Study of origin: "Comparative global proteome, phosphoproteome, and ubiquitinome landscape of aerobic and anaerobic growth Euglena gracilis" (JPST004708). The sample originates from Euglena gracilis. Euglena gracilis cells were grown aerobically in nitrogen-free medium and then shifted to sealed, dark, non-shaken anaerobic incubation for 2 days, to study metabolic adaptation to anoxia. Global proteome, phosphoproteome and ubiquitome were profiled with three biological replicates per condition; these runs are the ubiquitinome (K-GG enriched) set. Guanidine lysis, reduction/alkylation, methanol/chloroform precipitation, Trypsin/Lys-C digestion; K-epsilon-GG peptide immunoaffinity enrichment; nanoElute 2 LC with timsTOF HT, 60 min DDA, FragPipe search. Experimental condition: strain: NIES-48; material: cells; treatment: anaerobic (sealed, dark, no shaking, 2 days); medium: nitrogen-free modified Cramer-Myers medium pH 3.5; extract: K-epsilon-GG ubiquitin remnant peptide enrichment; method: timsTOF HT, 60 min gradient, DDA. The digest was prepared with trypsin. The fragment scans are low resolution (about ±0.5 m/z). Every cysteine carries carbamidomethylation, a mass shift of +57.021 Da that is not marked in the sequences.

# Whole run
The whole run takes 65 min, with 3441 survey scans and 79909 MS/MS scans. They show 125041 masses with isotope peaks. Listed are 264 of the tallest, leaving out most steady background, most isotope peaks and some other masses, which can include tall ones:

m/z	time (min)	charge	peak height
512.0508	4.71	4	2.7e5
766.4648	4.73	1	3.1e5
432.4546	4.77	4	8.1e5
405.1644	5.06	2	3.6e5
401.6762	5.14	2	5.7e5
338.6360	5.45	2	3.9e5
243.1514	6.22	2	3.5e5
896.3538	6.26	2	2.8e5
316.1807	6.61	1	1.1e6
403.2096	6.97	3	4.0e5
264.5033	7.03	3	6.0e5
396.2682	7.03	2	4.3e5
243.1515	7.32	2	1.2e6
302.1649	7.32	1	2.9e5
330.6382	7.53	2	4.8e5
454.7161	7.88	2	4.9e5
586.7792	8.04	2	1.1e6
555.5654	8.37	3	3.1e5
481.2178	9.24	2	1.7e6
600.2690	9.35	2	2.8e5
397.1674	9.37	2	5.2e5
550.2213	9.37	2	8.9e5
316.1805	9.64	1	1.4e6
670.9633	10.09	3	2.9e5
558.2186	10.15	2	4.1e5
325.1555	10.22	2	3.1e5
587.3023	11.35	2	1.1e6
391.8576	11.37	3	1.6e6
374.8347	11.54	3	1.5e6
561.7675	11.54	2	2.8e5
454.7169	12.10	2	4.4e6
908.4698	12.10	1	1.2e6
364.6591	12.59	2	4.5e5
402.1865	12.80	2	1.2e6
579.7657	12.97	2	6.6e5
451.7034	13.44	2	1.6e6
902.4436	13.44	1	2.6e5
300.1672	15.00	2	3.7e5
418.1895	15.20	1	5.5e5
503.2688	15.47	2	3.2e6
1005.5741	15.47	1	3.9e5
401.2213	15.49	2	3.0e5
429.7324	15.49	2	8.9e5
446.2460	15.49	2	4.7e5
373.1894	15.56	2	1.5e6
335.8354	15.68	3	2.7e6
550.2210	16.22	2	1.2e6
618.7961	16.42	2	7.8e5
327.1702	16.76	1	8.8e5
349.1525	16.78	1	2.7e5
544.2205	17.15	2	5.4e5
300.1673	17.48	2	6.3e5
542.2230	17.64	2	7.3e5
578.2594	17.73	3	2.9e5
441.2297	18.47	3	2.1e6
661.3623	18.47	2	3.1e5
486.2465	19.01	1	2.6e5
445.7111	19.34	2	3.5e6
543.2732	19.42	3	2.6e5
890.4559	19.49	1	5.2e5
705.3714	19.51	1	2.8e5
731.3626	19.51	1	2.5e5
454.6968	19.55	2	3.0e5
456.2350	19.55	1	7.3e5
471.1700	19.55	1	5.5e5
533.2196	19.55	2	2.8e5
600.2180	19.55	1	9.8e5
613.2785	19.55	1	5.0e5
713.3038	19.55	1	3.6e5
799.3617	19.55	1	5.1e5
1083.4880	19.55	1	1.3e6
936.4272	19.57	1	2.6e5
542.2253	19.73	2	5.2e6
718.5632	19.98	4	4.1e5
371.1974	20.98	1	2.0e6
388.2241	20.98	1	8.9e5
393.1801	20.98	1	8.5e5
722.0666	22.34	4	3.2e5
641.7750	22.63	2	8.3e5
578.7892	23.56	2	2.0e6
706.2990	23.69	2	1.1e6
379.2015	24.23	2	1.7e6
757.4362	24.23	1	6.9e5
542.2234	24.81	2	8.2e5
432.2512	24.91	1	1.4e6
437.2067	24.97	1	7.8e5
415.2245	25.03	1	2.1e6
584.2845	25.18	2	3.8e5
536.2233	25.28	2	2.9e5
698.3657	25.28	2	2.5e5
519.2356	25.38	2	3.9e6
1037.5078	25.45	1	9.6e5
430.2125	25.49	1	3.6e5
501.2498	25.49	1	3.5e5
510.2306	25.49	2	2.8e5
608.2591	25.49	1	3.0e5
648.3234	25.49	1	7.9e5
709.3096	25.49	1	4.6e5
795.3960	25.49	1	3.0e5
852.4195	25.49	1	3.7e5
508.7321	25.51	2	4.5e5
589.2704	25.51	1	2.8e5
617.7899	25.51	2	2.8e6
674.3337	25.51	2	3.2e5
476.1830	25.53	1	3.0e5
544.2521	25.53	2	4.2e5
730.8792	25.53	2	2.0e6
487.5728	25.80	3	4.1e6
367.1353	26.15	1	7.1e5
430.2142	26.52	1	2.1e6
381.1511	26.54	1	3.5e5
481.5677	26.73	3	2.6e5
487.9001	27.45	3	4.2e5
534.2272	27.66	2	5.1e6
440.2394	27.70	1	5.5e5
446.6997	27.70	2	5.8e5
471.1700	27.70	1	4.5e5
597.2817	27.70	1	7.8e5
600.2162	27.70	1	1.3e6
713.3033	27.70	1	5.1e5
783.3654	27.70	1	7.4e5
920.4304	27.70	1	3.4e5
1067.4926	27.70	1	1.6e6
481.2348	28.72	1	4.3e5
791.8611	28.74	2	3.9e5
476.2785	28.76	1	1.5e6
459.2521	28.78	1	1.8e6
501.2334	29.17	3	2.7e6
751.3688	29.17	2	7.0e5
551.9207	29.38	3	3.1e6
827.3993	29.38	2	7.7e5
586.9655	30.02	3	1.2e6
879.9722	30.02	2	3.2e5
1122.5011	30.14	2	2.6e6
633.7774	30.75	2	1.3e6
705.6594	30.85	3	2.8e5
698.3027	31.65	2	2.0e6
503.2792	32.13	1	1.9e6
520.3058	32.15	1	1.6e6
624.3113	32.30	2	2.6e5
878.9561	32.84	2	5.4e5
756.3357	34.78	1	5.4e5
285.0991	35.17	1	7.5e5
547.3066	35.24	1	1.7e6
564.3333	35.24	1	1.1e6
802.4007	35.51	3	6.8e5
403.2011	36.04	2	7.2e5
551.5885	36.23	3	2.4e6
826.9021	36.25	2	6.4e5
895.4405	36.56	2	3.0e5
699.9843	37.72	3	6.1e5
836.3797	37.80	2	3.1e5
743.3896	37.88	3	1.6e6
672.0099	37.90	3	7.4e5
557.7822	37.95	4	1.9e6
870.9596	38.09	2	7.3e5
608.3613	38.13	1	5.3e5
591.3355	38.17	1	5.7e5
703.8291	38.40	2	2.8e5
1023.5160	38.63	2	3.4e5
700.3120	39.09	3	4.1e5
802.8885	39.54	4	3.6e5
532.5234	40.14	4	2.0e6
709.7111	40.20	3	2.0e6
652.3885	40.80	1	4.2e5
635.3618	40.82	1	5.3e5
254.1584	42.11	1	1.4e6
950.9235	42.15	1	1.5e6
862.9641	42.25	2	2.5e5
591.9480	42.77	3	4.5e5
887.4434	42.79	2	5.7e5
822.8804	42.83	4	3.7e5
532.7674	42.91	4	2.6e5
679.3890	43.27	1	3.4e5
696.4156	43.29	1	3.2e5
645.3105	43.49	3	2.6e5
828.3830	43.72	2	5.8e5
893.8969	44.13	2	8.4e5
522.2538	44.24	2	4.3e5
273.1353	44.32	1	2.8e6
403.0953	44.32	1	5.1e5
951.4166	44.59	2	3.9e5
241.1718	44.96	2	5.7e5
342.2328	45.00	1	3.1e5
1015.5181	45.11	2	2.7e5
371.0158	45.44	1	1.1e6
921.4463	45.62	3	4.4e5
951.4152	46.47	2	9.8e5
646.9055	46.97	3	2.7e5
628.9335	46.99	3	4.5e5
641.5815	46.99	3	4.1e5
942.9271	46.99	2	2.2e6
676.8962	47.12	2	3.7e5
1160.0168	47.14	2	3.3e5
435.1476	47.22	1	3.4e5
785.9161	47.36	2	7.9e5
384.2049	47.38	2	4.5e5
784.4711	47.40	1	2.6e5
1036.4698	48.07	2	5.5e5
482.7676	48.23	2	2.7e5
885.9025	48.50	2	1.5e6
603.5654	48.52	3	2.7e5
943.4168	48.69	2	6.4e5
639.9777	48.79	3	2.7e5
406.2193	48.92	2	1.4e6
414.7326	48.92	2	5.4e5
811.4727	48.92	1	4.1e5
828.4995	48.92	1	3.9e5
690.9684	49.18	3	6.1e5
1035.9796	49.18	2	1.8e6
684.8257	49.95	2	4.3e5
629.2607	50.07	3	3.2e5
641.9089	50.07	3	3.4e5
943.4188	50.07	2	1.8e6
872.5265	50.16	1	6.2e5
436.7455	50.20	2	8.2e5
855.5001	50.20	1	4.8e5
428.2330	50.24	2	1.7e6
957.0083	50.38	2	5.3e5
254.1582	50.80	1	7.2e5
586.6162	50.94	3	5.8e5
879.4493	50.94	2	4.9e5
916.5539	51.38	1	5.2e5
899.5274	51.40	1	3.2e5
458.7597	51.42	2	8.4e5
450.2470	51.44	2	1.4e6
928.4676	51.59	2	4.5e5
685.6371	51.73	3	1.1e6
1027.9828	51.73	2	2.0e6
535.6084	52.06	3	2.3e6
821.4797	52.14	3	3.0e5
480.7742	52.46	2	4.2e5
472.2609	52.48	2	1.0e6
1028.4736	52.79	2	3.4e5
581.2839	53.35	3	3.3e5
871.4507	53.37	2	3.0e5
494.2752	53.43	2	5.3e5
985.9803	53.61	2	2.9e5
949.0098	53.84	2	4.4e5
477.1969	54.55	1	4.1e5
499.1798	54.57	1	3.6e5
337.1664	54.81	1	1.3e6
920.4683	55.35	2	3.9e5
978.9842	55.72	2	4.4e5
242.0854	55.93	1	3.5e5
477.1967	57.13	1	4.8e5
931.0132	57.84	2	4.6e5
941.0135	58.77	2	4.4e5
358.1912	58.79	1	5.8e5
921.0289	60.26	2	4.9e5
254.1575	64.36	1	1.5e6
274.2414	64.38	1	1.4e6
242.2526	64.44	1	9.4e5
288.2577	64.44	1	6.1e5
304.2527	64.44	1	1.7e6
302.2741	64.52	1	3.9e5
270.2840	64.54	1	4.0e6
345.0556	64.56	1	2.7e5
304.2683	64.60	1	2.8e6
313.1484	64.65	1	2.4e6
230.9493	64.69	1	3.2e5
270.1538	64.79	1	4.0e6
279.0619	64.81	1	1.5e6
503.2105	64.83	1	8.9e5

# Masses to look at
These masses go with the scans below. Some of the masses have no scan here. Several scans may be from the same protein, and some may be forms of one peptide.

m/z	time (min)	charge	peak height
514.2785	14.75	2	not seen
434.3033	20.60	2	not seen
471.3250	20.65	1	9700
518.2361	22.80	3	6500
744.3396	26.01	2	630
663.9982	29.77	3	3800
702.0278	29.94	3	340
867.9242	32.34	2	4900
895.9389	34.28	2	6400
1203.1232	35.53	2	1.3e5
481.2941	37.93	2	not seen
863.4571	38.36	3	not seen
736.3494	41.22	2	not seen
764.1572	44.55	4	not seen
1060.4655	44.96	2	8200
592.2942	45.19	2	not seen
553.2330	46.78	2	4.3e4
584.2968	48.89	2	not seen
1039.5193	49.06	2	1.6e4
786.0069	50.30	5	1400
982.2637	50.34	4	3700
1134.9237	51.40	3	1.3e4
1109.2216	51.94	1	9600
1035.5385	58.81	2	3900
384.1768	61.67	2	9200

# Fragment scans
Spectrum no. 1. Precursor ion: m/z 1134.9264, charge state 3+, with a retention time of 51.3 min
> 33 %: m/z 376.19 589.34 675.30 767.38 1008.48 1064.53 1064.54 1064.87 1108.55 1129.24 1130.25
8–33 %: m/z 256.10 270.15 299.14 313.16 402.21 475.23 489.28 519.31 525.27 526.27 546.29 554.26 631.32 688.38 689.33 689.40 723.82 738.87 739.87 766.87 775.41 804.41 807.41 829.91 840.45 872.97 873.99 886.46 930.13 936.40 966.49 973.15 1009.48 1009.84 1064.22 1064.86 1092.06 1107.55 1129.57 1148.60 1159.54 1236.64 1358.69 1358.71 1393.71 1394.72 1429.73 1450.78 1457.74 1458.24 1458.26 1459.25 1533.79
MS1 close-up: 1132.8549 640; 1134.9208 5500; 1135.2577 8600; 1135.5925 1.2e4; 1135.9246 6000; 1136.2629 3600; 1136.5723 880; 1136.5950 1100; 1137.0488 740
Identified fragments:
b_3 376.19
b_4 489.28
y_4 or b_5 546.29
y_9(2+) 554.26
a_6 589.34
y_5 675.30
b_7 688.38
b_7 M+1 689.33
y_14(2+) 767.38
b_8 775.41
a_9 804.41
b_17(2+) 829.91
y_16(2+) 872.97
b_18(2+) 886.46
b_19(2+) 936.40
y_8 1008.48
y_8 M+1 1009.48
y_30(3+) 1009.84
y_31(3+) 1064.53
y_20(2+) or b_23(2+) 1092.06
y_9 1107.55
p-H2O(3+) 1129.24
b_24(2+) 1148.60
y_27(2+) 1393.71
y_29(2+) 1458.24
Candidate peptides:
1) VLYLGAASGTTVSHVSDIVGPTGIVYAVEFSHR, probability 99%
Source protein: rRNA 2'-O-methyltransferase fibrillarin (Nop1p, Q9ZSE3, Euglena gracilis)

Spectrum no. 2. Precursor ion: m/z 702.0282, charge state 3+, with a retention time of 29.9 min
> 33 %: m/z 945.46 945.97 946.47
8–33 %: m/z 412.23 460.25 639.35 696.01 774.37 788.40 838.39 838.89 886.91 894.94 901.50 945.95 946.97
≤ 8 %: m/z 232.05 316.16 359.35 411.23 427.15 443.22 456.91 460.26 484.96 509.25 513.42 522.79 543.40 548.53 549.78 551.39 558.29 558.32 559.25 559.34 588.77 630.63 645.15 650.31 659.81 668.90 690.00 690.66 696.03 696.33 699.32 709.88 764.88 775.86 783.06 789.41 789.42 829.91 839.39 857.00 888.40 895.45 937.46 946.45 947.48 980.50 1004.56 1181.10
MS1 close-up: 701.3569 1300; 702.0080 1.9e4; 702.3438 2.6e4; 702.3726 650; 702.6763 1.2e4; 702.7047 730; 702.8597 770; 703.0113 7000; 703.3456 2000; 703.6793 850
Identified fragments:
b_3 316.16
b_4-NH3 412.23
y_3-NH3 443.22
y_3 460.25
b_5 558.29
b_6-H2O 639.35
y_11(2+) 659.81
p-H2O(3+) 696.01
y_13(2+) 774.37
y_6 788.40
y_6 M+1 789.41
y_14(2+) 838.39
y_15(2+) 894.94
y_7 901.50
y_16(2+) 945.46
Candidate peptides:
1) TITLEVESNDTIDNVK[GG]AK, probability 80%
2) TITLEVESNDTIDNVKAK[GG], probability 20%
Same sequence; the site is what is uncertain.
Source protein: Ubiquitin-ribosomal protein eL40 fusion protein (A0A7L5NVQ0, Euglena gracilis)

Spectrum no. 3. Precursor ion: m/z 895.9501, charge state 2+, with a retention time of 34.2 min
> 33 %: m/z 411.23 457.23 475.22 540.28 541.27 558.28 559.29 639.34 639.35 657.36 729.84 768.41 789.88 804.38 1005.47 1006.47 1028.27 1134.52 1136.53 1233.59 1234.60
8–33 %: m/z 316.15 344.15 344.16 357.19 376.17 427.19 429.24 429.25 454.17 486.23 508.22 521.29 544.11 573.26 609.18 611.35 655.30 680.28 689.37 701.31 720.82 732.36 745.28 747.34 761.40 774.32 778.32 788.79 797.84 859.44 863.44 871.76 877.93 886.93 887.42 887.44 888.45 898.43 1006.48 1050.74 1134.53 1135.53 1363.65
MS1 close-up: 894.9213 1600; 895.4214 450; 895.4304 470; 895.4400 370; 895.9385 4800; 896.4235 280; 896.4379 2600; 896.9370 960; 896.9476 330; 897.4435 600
Identified fragments:
b_3 316.15
b_4-H2O 411.23
b_4 429.25
y_4 475.22
b_5-H2O 540.28
b_5 558.28
b_5 M+1 559.29
b_6-H2O 639.35
b_6 657.36
y_6 689.37
b_7-H2O 768.41
y_14(2+) 788.79
y_7 804.38
p-H2O(2+) 886.93
y_9 1005.47
y_9 M+1 1006.47
y_10 1134.52
y_11 1233.59
Candidate peptides:
1) TITLEVESNDTIDNVK, probability 99%
Source protein: Ubiquitin-ribosomal protein eL40 fusion protein (A0A7L5NVQ0, Euglena gracilis)

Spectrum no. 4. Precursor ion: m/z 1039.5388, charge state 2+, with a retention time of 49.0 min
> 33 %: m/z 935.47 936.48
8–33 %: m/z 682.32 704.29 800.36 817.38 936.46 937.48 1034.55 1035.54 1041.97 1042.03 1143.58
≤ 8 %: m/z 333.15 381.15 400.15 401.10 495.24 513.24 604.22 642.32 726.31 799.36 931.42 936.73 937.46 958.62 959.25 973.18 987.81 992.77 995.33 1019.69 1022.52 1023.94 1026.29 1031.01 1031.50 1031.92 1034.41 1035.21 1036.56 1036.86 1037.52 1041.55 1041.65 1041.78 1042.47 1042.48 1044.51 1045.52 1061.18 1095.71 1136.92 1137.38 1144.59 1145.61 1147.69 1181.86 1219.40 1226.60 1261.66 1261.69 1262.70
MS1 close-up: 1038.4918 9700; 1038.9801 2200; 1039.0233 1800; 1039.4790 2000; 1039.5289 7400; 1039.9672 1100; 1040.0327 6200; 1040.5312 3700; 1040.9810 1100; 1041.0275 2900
Identified fragments:
y_3 333.15
y_6 682.32
b_7 704.29
b_8-H2O 799.36
b_8-NH3 800.36
b_8 817.38
b_9 931.42
y_9 935.47
y_9 M+1 936.46
y_10 1034.55
b_10 1044.51
b_11 1143.58
b_11 M+1 1144.59
y_11 1147.69
y_12 1261.69
y_12 M+1 1262.70
Candidate peptides:
1) SEDSLATLNLVPGVSVYGEK, probability 90%
Source protein: rRNA 2'-O-methyltransferase fibrillarin (Nop1p, Q9ZSE3, Euglena gracilis)

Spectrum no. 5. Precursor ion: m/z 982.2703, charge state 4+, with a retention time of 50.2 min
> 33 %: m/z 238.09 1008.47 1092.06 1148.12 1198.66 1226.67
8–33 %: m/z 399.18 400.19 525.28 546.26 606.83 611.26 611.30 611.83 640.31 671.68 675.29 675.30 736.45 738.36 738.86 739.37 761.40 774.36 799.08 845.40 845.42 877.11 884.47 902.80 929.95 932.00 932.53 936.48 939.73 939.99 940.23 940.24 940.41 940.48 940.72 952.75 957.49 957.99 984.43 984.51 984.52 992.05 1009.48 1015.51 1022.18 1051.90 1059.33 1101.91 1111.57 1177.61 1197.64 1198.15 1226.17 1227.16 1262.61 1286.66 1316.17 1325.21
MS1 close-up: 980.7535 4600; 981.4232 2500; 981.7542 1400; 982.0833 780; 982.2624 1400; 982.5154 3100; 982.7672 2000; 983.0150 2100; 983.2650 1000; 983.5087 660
Against scan 1, this peptide measures about 523.29 Da heavier. Shared peaks include that scan's y_5 and y_8. Moved by the same mass, divided by the ion's charge: scan 1's b_18(2+) to 1148.12 (b_24(2+) here), b_19(2+) to 1197.64 (b_25(2+) here).
Identified fragments:
y_3 399.18
y_4 546.26
y_5 675.29
b_8 736.45
y_13(2+) 738.36
y_6 774.36
y_7 845.40
b_20-H2O(2+) 932.00
y_8 1008.47
y_8 M+1 1009.48
y_20(2+) or b_23(2+) 1092.06
b_24(2+) 1148.12
b_25(2+) 1197.64
b_26(2+) 1226.67
y_24(2+) 1286.66
b_28-H2O(2+) 1316.17
b_28(2+) 1325.21
Candidate peptides:
1) VAPGAKVLYLGAASGTTVSHVSDIVGPTGIVYAVEFSHR, probability 99%
Source protein: rRNA 2'-O-methyltransferase fibrillarin (Nop1p, Q9ZSE3, Euglena gracilis)

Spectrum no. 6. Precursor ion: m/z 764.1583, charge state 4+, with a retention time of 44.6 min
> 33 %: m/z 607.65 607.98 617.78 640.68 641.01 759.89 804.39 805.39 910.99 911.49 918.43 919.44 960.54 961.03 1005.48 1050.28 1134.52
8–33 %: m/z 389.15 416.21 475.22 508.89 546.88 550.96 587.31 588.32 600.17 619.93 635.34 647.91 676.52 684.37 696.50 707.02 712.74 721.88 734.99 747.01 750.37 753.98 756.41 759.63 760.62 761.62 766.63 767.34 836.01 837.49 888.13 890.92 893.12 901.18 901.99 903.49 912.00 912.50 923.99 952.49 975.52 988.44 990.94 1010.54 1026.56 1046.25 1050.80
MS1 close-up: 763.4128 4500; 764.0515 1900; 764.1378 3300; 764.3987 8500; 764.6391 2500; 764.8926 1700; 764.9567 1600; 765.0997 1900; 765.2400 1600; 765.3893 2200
Against scan 3, the neutral mass is about 1262.72 Da heavier. The peaks in common include scan 3's y_4, y_7, y_9 and y_10.
Identified fragments:
b_3 389.15
y_4 475.22
y_5 588.32
b_16(3+) 607.98
b_5 635.34
y_17(3+) or b_17(3+) 640.68
b_19(3+) 712.74
p-H2O(4+) 759.89
y_7 804.39
y_7 M+1 805.39
b_16-H2O(2+) 901.99
b_16(2+) 910.99
y_8 918.43
b_17(2+) 961.03
y_9-NH3 or y_18(2+) 988.44
y_9 1005.48
y_10 1134.52
Candidate peptides:
1) M[Oxidation]QIFVKTLTGKTITLEVESNDTIDNVK, probability 90%
Source protein: Ubiquitin-ribosomal protein eL40 fusion protein (A0A7L5NVQ0, Euglena gracilis)

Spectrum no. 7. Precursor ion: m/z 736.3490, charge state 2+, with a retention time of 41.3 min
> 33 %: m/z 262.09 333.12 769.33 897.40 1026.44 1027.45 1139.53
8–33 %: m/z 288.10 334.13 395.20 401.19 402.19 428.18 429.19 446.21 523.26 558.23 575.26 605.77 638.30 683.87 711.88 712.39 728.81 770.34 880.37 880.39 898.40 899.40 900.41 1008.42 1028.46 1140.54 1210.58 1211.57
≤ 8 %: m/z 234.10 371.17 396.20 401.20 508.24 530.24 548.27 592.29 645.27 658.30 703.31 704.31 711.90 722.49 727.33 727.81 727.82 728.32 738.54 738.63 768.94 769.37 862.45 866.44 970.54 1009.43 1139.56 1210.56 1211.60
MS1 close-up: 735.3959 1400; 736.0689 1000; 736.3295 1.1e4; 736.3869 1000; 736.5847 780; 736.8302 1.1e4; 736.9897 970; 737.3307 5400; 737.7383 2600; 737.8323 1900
Identified fragments:
a_2 234.10
b_2 262.09
b_3 333.12
y_3 395.20
b_4-H2O 428.18
b_4-NH3 429.19
b_4 446.21
y_4 523.26
b_5-NH3 558.23
b_5 575.26
y_10(2+) 605.77
y_5 638.30
b_6 703.31
p-H2O(2+) 727.33
y_6 769.33
y_7-NH3 880.37
y_7 897.40
y_7 M+1 898.40
y_8-H2O 1008.42
y_8 1026.44
y_8 M+1 1027.45
y_9 1139.53
y_10 1210.58
y_10 M+1 1211.57
Candidate peptides:
1) FNALEQMDQFTK, probability 99%
Source protein: Cytochrome b559 subunit alpha (psbE, P05333, Euglena gracilis)

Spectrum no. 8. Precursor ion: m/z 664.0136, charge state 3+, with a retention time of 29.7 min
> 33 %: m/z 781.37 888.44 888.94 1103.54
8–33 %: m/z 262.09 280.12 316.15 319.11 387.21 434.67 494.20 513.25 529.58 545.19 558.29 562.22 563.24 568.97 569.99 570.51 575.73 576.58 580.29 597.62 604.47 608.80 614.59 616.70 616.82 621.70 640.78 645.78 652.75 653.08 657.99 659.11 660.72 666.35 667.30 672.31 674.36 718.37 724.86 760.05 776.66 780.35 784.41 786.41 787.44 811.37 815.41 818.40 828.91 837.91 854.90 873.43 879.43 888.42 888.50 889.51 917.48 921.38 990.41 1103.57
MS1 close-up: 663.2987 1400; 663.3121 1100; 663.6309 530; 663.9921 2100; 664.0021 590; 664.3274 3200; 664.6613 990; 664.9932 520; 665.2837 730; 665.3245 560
Against scan 3, this peptide measures about 199.13 Da heavier. Shared peaks include scan 3's b_3 and b_5. Shifted by that mass: that scan's y_4 to 674.36 (y_6 here), y_6 to 888.50 (y_8 here).
Identified fragments:
b_3 316.15
b_9(2+) 494.20
b_5 558.29
y_12(2+) 667.30
y_6 674.36
y_14(2+) 781.37
b_7 786.41
y_7 787.44
y_15(2+) 837.91
b_8 873.43
y_8 888.50
y_16(2+) 888.94
Candidate peptides:
1) TITLEVESNDTIDNVKAK, probability 99%
Source protein: Ubiquitin-ribosomal protein eL40 fusion protein (A0A7L5NVQ0, Euglena gracilis)

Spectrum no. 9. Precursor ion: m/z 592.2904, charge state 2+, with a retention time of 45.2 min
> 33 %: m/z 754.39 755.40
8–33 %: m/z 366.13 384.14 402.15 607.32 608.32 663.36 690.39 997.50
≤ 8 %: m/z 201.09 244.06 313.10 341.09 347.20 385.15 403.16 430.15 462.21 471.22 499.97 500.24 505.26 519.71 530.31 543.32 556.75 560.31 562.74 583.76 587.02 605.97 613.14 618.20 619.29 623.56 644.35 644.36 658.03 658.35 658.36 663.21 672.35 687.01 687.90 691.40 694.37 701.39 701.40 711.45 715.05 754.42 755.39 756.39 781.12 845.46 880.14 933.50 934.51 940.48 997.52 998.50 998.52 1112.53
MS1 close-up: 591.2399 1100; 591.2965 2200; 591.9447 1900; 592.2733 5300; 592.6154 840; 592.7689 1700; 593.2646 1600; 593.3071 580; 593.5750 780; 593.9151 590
Identified fragments:
b_3 244.06
y_3 347.20
a_4 402.15
b_4 430.15
y_9(2+) 556.75
y_5 607.32
y_6 754.39
y_7 940.48
y_8 997.50
y_9 1112.53
Candidate peptides:
1) ADGWFM[Oxidation]ISIK, probability 90%
Source protein: rRNA 2'-O-methyltransferase fibrillarin (Nop1p, Q9ZSE3, Euglena gracilis)

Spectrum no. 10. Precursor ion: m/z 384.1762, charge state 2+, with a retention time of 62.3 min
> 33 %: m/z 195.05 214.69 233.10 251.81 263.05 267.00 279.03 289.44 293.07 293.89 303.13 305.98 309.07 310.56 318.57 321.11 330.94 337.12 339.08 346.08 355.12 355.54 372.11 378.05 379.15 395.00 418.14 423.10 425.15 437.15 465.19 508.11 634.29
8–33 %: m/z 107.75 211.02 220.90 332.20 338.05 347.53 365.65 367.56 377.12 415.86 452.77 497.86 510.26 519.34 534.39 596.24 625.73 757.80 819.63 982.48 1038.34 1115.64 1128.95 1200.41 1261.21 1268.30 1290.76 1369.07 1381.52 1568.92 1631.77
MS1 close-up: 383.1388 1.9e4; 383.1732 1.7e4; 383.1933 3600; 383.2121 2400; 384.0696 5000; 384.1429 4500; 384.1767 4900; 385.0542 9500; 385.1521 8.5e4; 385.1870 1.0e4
Identified fragments: none
Candidate peptides: no peptide assigned

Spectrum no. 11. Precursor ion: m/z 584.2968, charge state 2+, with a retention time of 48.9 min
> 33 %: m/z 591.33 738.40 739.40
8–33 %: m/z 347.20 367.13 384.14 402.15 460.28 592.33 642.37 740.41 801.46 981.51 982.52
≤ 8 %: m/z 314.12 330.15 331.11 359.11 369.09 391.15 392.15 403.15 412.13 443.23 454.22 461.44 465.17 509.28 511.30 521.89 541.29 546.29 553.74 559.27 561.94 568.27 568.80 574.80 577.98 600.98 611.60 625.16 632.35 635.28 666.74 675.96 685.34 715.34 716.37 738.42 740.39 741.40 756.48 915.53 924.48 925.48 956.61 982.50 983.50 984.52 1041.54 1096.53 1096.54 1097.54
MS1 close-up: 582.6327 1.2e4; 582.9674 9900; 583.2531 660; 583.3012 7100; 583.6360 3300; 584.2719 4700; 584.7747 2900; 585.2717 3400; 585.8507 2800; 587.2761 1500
Relative to scan 9, this peptide measures about 15.99 Da lighter. Recurring here: that scan's y_3. Shifted by that mass: that scan's y_5 to 591.33, y_6 to 738.40, y_7 to 924.48, y_8 to 981.51, y_9 to 1096.53.
Identified fragments:
y_3-NH3 330.15
y_3 347.20
a_4 402.15
b_4-H2O 412.13
y_4-NH3 443.23
y_4 460.28
y_4 M+1 461.44
b_5-H2O 559.27
y_5 591.33
y_5 M+1 592.33
y_6 738.40
y_7 924.48
y_8 981.51
y_8 M+1 982.50
y_9 1096.53
Candidate peptides:
1) ADGWFMISIK, probability 99%
Source protein: rRNA 2'-O-methyltransferase fibrillarin (Nop1p, Q9ZSE3, Euglena gracilis)

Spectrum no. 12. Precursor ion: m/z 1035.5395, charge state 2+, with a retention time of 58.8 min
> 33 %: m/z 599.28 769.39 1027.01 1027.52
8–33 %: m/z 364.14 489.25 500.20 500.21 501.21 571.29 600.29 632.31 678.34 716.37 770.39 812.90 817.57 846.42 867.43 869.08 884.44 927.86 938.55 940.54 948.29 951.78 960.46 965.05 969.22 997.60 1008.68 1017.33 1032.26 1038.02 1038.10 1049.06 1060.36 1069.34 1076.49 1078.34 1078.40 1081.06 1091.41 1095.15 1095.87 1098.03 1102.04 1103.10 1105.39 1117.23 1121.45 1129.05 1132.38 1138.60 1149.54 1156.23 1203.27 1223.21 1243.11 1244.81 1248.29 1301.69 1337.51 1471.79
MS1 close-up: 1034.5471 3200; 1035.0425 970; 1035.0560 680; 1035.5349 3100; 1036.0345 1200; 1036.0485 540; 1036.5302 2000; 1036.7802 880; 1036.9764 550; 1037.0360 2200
Identified fragments:
b_5 500.21
a_6 571.29
b_6 599.28
b_6 M+1 600.29
y_6 716.37
b_8 769.39
b_8 M+1 770.39
b_11 1138.60
y_11 1301.69
y_13 1471.79
Candidate peptides:
1) AEDALVGLQQLSEDLAELR, probability 90%
Source protein: Photoactivated adenylate cyclase subunit alpha (pacA, Q8S9F2, Euglena gracilis)

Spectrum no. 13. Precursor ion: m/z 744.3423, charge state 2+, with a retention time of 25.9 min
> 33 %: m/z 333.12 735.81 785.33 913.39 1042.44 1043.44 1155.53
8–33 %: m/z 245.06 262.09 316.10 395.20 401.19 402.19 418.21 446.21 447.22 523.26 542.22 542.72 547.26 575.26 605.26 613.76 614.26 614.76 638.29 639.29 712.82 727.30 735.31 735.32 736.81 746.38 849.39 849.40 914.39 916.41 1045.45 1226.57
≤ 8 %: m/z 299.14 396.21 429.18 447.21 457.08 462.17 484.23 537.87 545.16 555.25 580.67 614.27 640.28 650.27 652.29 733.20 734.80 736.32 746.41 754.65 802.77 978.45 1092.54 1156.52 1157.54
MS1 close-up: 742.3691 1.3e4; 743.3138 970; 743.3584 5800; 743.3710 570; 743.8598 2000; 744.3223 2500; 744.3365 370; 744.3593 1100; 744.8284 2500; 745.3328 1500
Against scan 7, the neutral mass is about 15.99 Da heavier. Shared peaks include that scan's b_2, b_3, b_4, b_5, y_3, y_4 and y_5. Shifted by that mass: that scan's y_6 to 785.33, y_7 to 913.39, y_8 to 1042.44, y_9 to 1155.53, y_10 to 1226.57.
Identified fragments:
b_2-NH3 245.06
b_2 262.09
b_3-NH3 316.10
b_3 333.12
y_3 395.20
y_3 M+1 396.21
a_4 418.21
b_4-NH3 429.18
b_4 446.21
b_4 M+1 447.21
y_4 523.26
a_5 547.26
b_5 575.26
y_10(2+) 613.76
y_5 638.29
y_5 M+1 639.29
p-H2O(2+) 735.32
y_6 785.33
y_7 913.39
y_7 M+1 914.39
y_8 1042.44
y_8 M+1 1043.44
y_9 1155.53
y_9 M+1 1156.52
y_10 1226.57
Candidate peptides:
1) FNALEQM[Oxidation]DQFTK, probability 99%
Source protein: Cytochrome b559 subunit alpha (psbE, P05333, Euglena gracilis)

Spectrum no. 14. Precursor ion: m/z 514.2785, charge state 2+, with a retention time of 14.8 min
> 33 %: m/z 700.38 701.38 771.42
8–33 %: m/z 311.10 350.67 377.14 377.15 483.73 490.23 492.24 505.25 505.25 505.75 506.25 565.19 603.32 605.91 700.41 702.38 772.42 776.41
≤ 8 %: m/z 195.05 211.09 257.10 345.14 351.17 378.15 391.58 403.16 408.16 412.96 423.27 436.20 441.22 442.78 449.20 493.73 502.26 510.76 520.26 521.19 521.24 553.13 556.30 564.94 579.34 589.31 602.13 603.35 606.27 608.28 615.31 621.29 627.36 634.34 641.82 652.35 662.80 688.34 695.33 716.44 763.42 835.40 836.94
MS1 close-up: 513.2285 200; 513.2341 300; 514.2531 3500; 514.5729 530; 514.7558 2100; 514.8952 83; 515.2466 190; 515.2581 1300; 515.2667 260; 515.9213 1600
Identified fragments:
b_2 257.10
b_3-NH3 311.10
y_6(2+) 350.67
y_3 377.15
b_4-NH3 408.16
y_4 490.23
p-H2O(2+) 505.25
b_5-H2O 520.26
y_5 603.32
b_6-NH3 634.34
y_6 700.38
y_7 771.42
y_7 M+1 772.42
b_8-H2O 835.40
Candidate peptides:
1) QQAPLISDR, probability 99%
Source protein: Cytochrome b559 subunit alpha (psbE, P05333, Euglena gracilis)

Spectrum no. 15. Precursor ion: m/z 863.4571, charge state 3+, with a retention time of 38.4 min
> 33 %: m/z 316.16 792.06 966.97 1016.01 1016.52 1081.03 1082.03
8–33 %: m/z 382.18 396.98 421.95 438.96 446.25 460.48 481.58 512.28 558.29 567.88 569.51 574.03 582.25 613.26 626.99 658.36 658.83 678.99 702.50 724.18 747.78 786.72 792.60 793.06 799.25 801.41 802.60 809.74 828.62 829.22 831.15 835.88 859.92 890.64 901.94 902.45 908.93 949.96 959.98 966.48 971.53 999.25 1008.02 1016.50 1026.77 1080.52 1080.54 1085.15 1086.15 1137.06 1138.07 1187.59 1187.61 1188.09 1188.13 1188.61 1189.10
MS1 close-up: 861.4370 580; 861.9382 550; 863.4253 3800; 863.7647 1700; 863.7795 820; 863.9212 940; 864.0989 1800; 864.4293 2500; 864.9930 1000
Compared with scan 8, this peptide measures about 598.33 Da heavier. Shared peaks include that scan's b_3 and b_5. Shifted by that mass, divided by the ion's charge: that scan's y_14(2+) to 1081.03 (y_18(2+) here), y_15(2+) to 1137.06 (y_19(2+) here).
Identified fragments:
b_3 316.16
b_5 558.29
b_12(2+) 658.83
y_6 702.50
y_20(3+) 792.06
y_13(2+) 801.41
y_15(2+) 901.94
y_16(2+) 966.97
y_17(2+) 1016.01
y_18(2+) 1081.03
y_19(2+) 1137.06
y_20(2+) 1187.61
Candidate peptides:
1) TITLEVESNDTIDNVK[GG]AKIQDK, probability 70%
2) TITLEVESNDTIDNVKAK[GG]IQDK, probability 15%
3) anything else, probability 15%
Same sequence; the site is what is uncertain.
Source protein: Ubiquitin-ribosomal protein eL40 fusion protein (A0A7L5NVQ0, Euglena gracilis)

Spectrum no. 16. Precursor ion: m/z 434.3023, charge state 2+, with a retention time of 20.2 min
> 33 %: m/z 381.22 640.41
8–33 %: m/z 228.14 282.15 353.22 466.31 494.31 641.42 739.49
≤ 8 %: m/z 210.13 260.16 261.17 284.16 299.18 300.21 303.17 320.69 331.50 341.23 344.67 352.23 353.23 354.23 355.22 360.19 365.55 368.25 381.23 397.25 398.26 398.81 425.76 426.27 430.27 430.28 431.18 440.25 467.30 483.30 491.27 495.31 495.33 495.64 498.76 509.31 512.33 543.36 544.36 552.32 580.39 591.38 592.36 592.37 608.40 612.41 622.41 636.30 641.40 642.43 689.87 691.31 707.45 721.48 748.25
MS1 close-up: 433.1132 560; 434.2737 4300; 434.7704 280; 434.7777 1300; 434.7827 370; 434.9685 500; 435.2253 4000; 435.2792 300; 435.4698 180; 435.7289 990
Identified fragments:
b_2-H2O 210.13
b_2 228.14
y_2 260.16
y_3-H2O 341.23
y_4 430.28
y_4 M+1 431.18
b_5-H2O 491.27
b_5 509.31
y_5 543.36
y_5 M+1 544.36
b_6-NH3 591.38
b_6 608.40
y_6 640.41
y_6 M+1 641.40
y_7 739.49
Candidate peptides:
1) KVPLAVLK, probability 99%
Source protein: Ubiquitin-ribosomal protein eL40 fusion protein (A0A7L5NVQ0, Euglena gracilis)

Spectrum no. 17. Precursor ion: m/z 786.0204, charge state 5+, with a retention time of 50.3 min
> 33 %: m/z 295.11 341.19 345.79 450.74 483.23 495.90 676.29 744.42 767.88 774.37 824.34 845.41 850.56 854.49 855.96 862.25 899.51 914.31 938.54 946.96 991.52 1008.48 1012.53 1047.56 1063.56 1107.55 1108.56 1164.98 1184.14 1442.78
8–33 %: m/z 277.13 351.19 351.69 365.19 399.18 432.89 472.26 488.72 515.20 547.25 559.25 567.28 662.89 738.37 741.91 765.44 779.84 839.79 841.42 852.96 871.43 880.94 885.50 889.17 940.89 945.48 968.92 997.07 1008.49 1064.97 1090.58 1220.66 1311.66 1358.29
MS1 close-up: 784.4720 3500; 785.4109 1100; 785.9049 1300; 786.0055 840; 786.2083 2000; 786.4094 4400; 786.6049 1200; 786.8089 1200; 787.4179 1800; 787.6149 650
Same neutral mass as scan 5, at another charge and at about the same time. Shared peaks include that scan's y_3, y_6, y_7, y_8 and y_13(2+).
Identified fragments:
y_3 399.18
y_13(2+) 738.37
y_6 774.37
y_23(3+) 824.34
y_7 845.41
b_9 899.51
b_20(2+) or b_30(3+) 940.89
y_8 1008.48
b_10 1012.53
y_9 1107.55
y_10 1220.66
y_26(2+) 1358.29
Candidate peptides:
1) VAPGAKVLYLGAASGTTVSHVSDIVGPTGIVYAVEFSHR, probability 90%
Source protein: rRNA 2'-O-methyltransferase fibrillarin (Nop1p, Q9ZSE3, Euglena gracilis)

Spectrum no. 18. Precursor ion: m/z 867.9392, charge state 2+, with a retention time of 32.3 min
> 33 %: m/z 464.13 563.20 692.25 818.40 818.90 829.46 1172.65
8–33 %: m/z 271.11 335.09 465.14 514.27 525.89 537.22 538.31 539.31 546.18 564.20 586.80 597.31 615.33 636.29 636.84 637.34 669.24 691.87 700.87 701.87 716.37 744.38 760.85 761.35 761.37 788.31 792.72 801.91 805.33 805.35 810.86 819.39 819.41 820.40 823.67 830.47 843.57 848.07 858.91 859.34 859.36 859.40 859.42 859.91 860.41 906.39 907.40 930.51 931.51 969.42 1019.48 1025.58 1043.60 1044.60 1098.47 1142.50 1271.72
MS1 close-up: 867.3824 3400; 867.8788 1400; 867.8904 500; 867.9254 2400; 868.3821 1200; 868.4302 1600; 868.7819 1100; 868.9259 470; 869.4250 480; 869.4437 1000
Identified fragments:
y_3 335.09
y_4 464.13
y_4 M+1 465.14
y_5-NH3 546.18
y_5 563.20
y_5 M+1 564.20
b_5-H2O 597.31
b_5 615.33
y_6 692.25
b_6 716.37
y_13(2+) 760.85
y_7-NH3 788.31
y_7 805.35
b_7 829.46
b_7 M+1 830.47
p-H2O(2+) 858.91
y_8 906.39
y_8 M+1 907.40
b_8 930.51
y_9 1019.48
b_9-H2O 1025.58
b_9 1043.60
b_10 1172.65
b_11 1271.72
Candidate peptides:
1) TLTGK[GG]TITLEVESND, probability 99%
Source protein: Ubiquitin-ribosomal protein eL40 fusion protein (A0A7L5NVQ0, Euglena gracilis)

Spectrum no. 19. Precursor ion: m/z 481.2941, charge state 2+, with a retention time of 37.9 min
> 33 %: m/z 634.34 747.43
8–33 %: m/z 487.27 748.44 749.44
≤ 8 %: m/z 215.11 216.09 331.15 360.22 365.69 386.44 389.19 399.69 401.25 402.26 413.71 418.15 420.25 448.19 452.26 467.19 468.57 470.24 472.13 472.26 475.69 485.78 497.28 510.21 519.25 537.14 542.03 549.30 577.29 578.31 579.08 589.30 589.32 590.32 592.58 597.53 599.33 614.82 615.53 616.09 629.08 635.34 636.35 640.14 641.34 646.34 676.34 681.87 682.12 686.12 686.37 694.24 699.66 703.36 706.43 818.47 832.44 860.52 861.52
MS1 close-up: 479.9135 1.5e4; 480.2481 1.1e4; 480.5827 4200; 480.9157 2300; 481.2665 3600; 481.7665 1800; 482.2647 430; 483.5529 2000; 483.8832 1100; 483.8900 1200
Identified fragments:
b_2 215.11
y_4 487.27
y_5 634.34
y_5 M+1 635.34
y_6 747.43
y_6 M+1 748.44
y_7 860.52
Candidate peptides:
1) TILFQIAR, probability 95%
Source protein: Photoactivated adenylate cyclase subunit alpha (pacA, Q8S9F2, Euglena gracilis)

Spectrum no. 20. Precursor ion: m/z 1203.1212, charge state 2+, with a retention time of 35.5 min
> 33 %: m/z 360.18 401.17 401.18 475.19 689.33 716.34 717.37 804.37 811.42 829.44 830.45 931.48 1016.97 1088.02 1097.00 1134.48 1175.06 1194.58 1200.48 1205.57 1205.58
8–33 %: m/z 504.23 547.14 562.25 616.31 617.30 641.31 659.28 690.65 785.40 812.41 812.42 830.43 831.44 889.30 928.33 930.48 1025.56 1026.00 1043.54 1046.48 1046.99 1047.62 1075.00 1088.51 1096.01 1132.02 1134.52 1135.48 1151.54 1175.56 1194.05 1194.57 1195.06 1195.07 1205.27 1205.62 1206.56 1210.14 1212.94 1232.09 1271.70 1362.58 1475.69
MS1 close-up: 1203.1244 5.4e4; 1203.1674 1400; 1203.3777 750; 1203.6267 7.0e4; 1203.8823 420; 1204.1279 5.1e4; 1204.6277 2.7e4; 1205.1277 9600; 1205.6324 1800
Compared with scan 18, this peptide measures about 670.36 Da heavier. The peaks in common include scan 18's b_6, b_7, b_8, b_9 and b_11. Moved by the same mass, divided by the ion's charge: that scan's y_4 to 1134.48 (y_10 here), y_6 to 1362.58 (y_12 here), y_7 to 1475.69 (y_13 here), y_13(2+) to 1096.01 (y_19(2+) here).
Identified fragments:
y_3 360.18
y_4 475.19
y_11(2+) 617.30
y_6 689.33
b_6 716.34
y_7 804.37
b_7-H2O 811.42
b_7 829.44
b_7 M+1 830.43
b_8 930.48
y_17(2+) 1016.97
b_9-H2O 1025.56
b_9 1043.54
y_19(2+) 1096.01
y_10 1134.48
p-H2O(2+) 1194.05
b_11 1271.70
y_12 1362.58
y_13 1475.69
Candidate peptides:
1) TLTGK[GG]TITLEVESNDTIDNVK, probability 99%
Source protein: Ubiquitin-ribosomal protein eL40 fusion protein (A0A7L5NVQ0, Euglena gracilis)

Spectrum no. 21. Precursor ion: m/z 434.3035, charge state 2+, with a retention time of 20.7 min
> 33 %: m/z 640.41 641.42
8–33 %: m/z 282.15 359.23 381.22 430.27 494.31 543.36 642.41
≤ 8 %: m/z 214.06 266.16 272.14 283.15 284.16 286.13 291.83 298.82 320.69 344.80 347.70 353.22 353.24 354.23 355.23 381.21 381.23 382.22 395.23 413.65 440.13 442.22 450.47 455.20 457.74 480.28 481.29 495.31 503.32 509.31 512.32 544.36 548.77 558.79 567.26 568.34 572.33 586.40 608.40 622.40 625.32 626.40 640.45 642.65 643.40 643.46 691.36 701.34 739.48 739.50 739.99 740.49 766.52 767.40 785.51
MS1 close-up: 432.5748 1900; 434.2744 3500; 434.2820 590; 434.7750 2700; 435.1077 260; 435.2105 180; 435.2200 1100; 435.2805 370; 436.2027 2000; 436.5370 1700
The same precursor as scan 16 and at about the same time. Shared peaks include that scan's b_5, b_6, y_4, y_5, y_6 and y_7.
Identified fragments:
y_3 359.23
y_4 430.27
b_5 509.31
y_5 543.36
y_5 M+1 544.36
b_6 608.40
y_6 640.41
y_7 739.48
Candidate peptides:
1) KVPLAVLK, probability 90%
Source protein: Ubiquitin-ribosomal protein eL40 fusion protein (A0A7L5NVQ0, Euglena gracilis)

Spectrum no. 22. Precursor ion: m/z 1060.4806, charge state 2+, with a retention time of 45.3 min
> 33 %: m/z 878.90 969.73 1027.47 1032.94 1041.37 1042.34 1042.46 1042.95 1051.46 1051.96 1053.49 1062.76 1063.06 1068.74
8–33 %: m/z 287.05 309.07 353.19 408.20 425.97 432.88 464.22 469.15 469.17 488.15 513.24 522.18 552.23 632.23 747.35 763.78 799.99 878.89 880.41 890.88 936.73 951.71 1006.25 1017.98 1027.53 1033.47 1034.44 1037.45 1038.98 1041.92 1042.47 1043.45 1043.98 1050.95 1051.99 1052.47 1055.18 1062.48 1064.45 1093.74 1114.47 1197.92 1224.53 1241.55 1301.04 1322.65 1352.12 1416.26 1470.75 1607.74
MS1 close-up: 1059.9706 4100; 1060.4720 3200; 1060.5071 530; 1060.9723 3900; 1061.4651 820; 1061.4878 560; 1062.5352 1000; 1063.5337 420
Identified fragments: none
Candidate peptides: none found

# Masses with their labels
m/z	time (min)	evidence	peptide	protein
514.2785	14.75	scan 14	QQAPLISDR	psbE
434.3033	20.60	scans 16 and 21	KVPLAVLK	Ubiquitin-ribosomal protein eL40 fusion protein (A0A7L5NVQ0)
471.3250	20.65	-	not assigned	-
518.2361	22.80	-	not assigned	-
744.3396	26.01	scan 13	FNALEQM[Oxidation]DQFTK	psbE
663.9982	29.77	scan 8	TITLEVESNDTIDNVKAK	Ubiquitin-ribosomal protein eL40 fusion protein (A0A7L5NVQ0)
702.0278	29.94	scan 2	TITLEVESNDTIDNVK[GG]AK (site uncertain)	Ubiquitin-ribosomal protein eL40 fusion protein (A0A7L5NVQ0)
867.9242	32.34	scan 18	TLTGK[GG]TITLEVESND	Ubiquitin-ribosomal protein eL40 fusion protein (A0A7L5NVQ0)
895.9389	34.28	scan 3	TITLEVESNDTIDNVK	Ubiquitin-ribosomal protein eL40 fusion protein (A0A7L5NVQ0)
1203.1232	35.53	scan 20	TLTGK[GG]TITLEVESNDTIDNVK	Ubiquitin-ribosomal protein eL40 fusion protein (A0A7L5NVQ0)
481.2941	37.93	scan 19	TILFQIAR	pacA
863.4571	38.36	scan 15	TITLEVESNDTIDNVK[GG]AKIQDK (site uncertain)	Ubiquitin-ribosomal protein eL40 fusion protein (A0A7L5NVQ0)
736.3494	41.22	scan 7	FNALEQMDQFTK	psbE
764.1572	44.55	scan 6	M[Oxidation]QIFVKTLTGKTITLEVESNDTIDNVK	Ubiquitin-ribosomal protein eL40 fusion protein (A0A7L5NVQ0)
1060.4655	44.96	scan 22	not assigned	-
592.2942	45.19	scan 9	ADGWFM[Oxidation]ISIK	Nop1p
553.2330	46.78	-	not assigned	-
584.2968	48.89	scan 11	ADGWFMISIK	Nop1p
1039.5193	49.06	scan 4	SEDSLATLNLVPGVSVYGEK	Nop1p
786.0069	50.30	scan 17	VAPGAKVLYLGAASGTTVSHVSDIVGPTGIVYAVEFSHR	Nop1p
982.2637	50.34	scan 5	VAPGAKVLYLGAASGTTVSHVSDIVGPTGIVYAVEFSHR	Nop1p
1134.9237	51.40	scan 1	VLYLGAASGTTVSHVSDIVGPTGIVYAVEFSHR	Nop1p
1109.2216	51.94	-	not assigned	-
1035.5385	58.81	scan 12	AEDALVGLQQLSEDLAELR	pacA
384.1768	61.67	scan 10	not assigned	-

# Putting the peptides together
- Scans 1, 4, 5, 9, 11 and 17: 4 peptides of rRNA 2'-O-methyltransferase fibrillarin (Nop1p, Q9ZSE3, Euglena gracilis). These scans cover residues 58-77, 118-156 and 217-226 of its 281 residues.
- Scans 2, 3, 6, 8, 15, 16, 18, 20 and 21: 7 peptides of Ubiquitin-ribosomal protein eL40 fusion protein (A0A7L5NVQ0, Euglena gracilis). These scans cover residues 1-33 and 98-105 of its 157 residues.
- Scans 7, 13 and 14: 2 peptides of Cytochrome b559 subunit alpha (psbE, P05333, Euglena gracilis). These scans cover residues 61-81 of its 81 residues.
- Scans 12 and 19: 2 peptides of Photoactivated adenylate cyclase subunit alpha (pacA, Q8S9F2, Euglena gracilis). These scans cover residues 163-170 and 265-283 of its 1019 residues.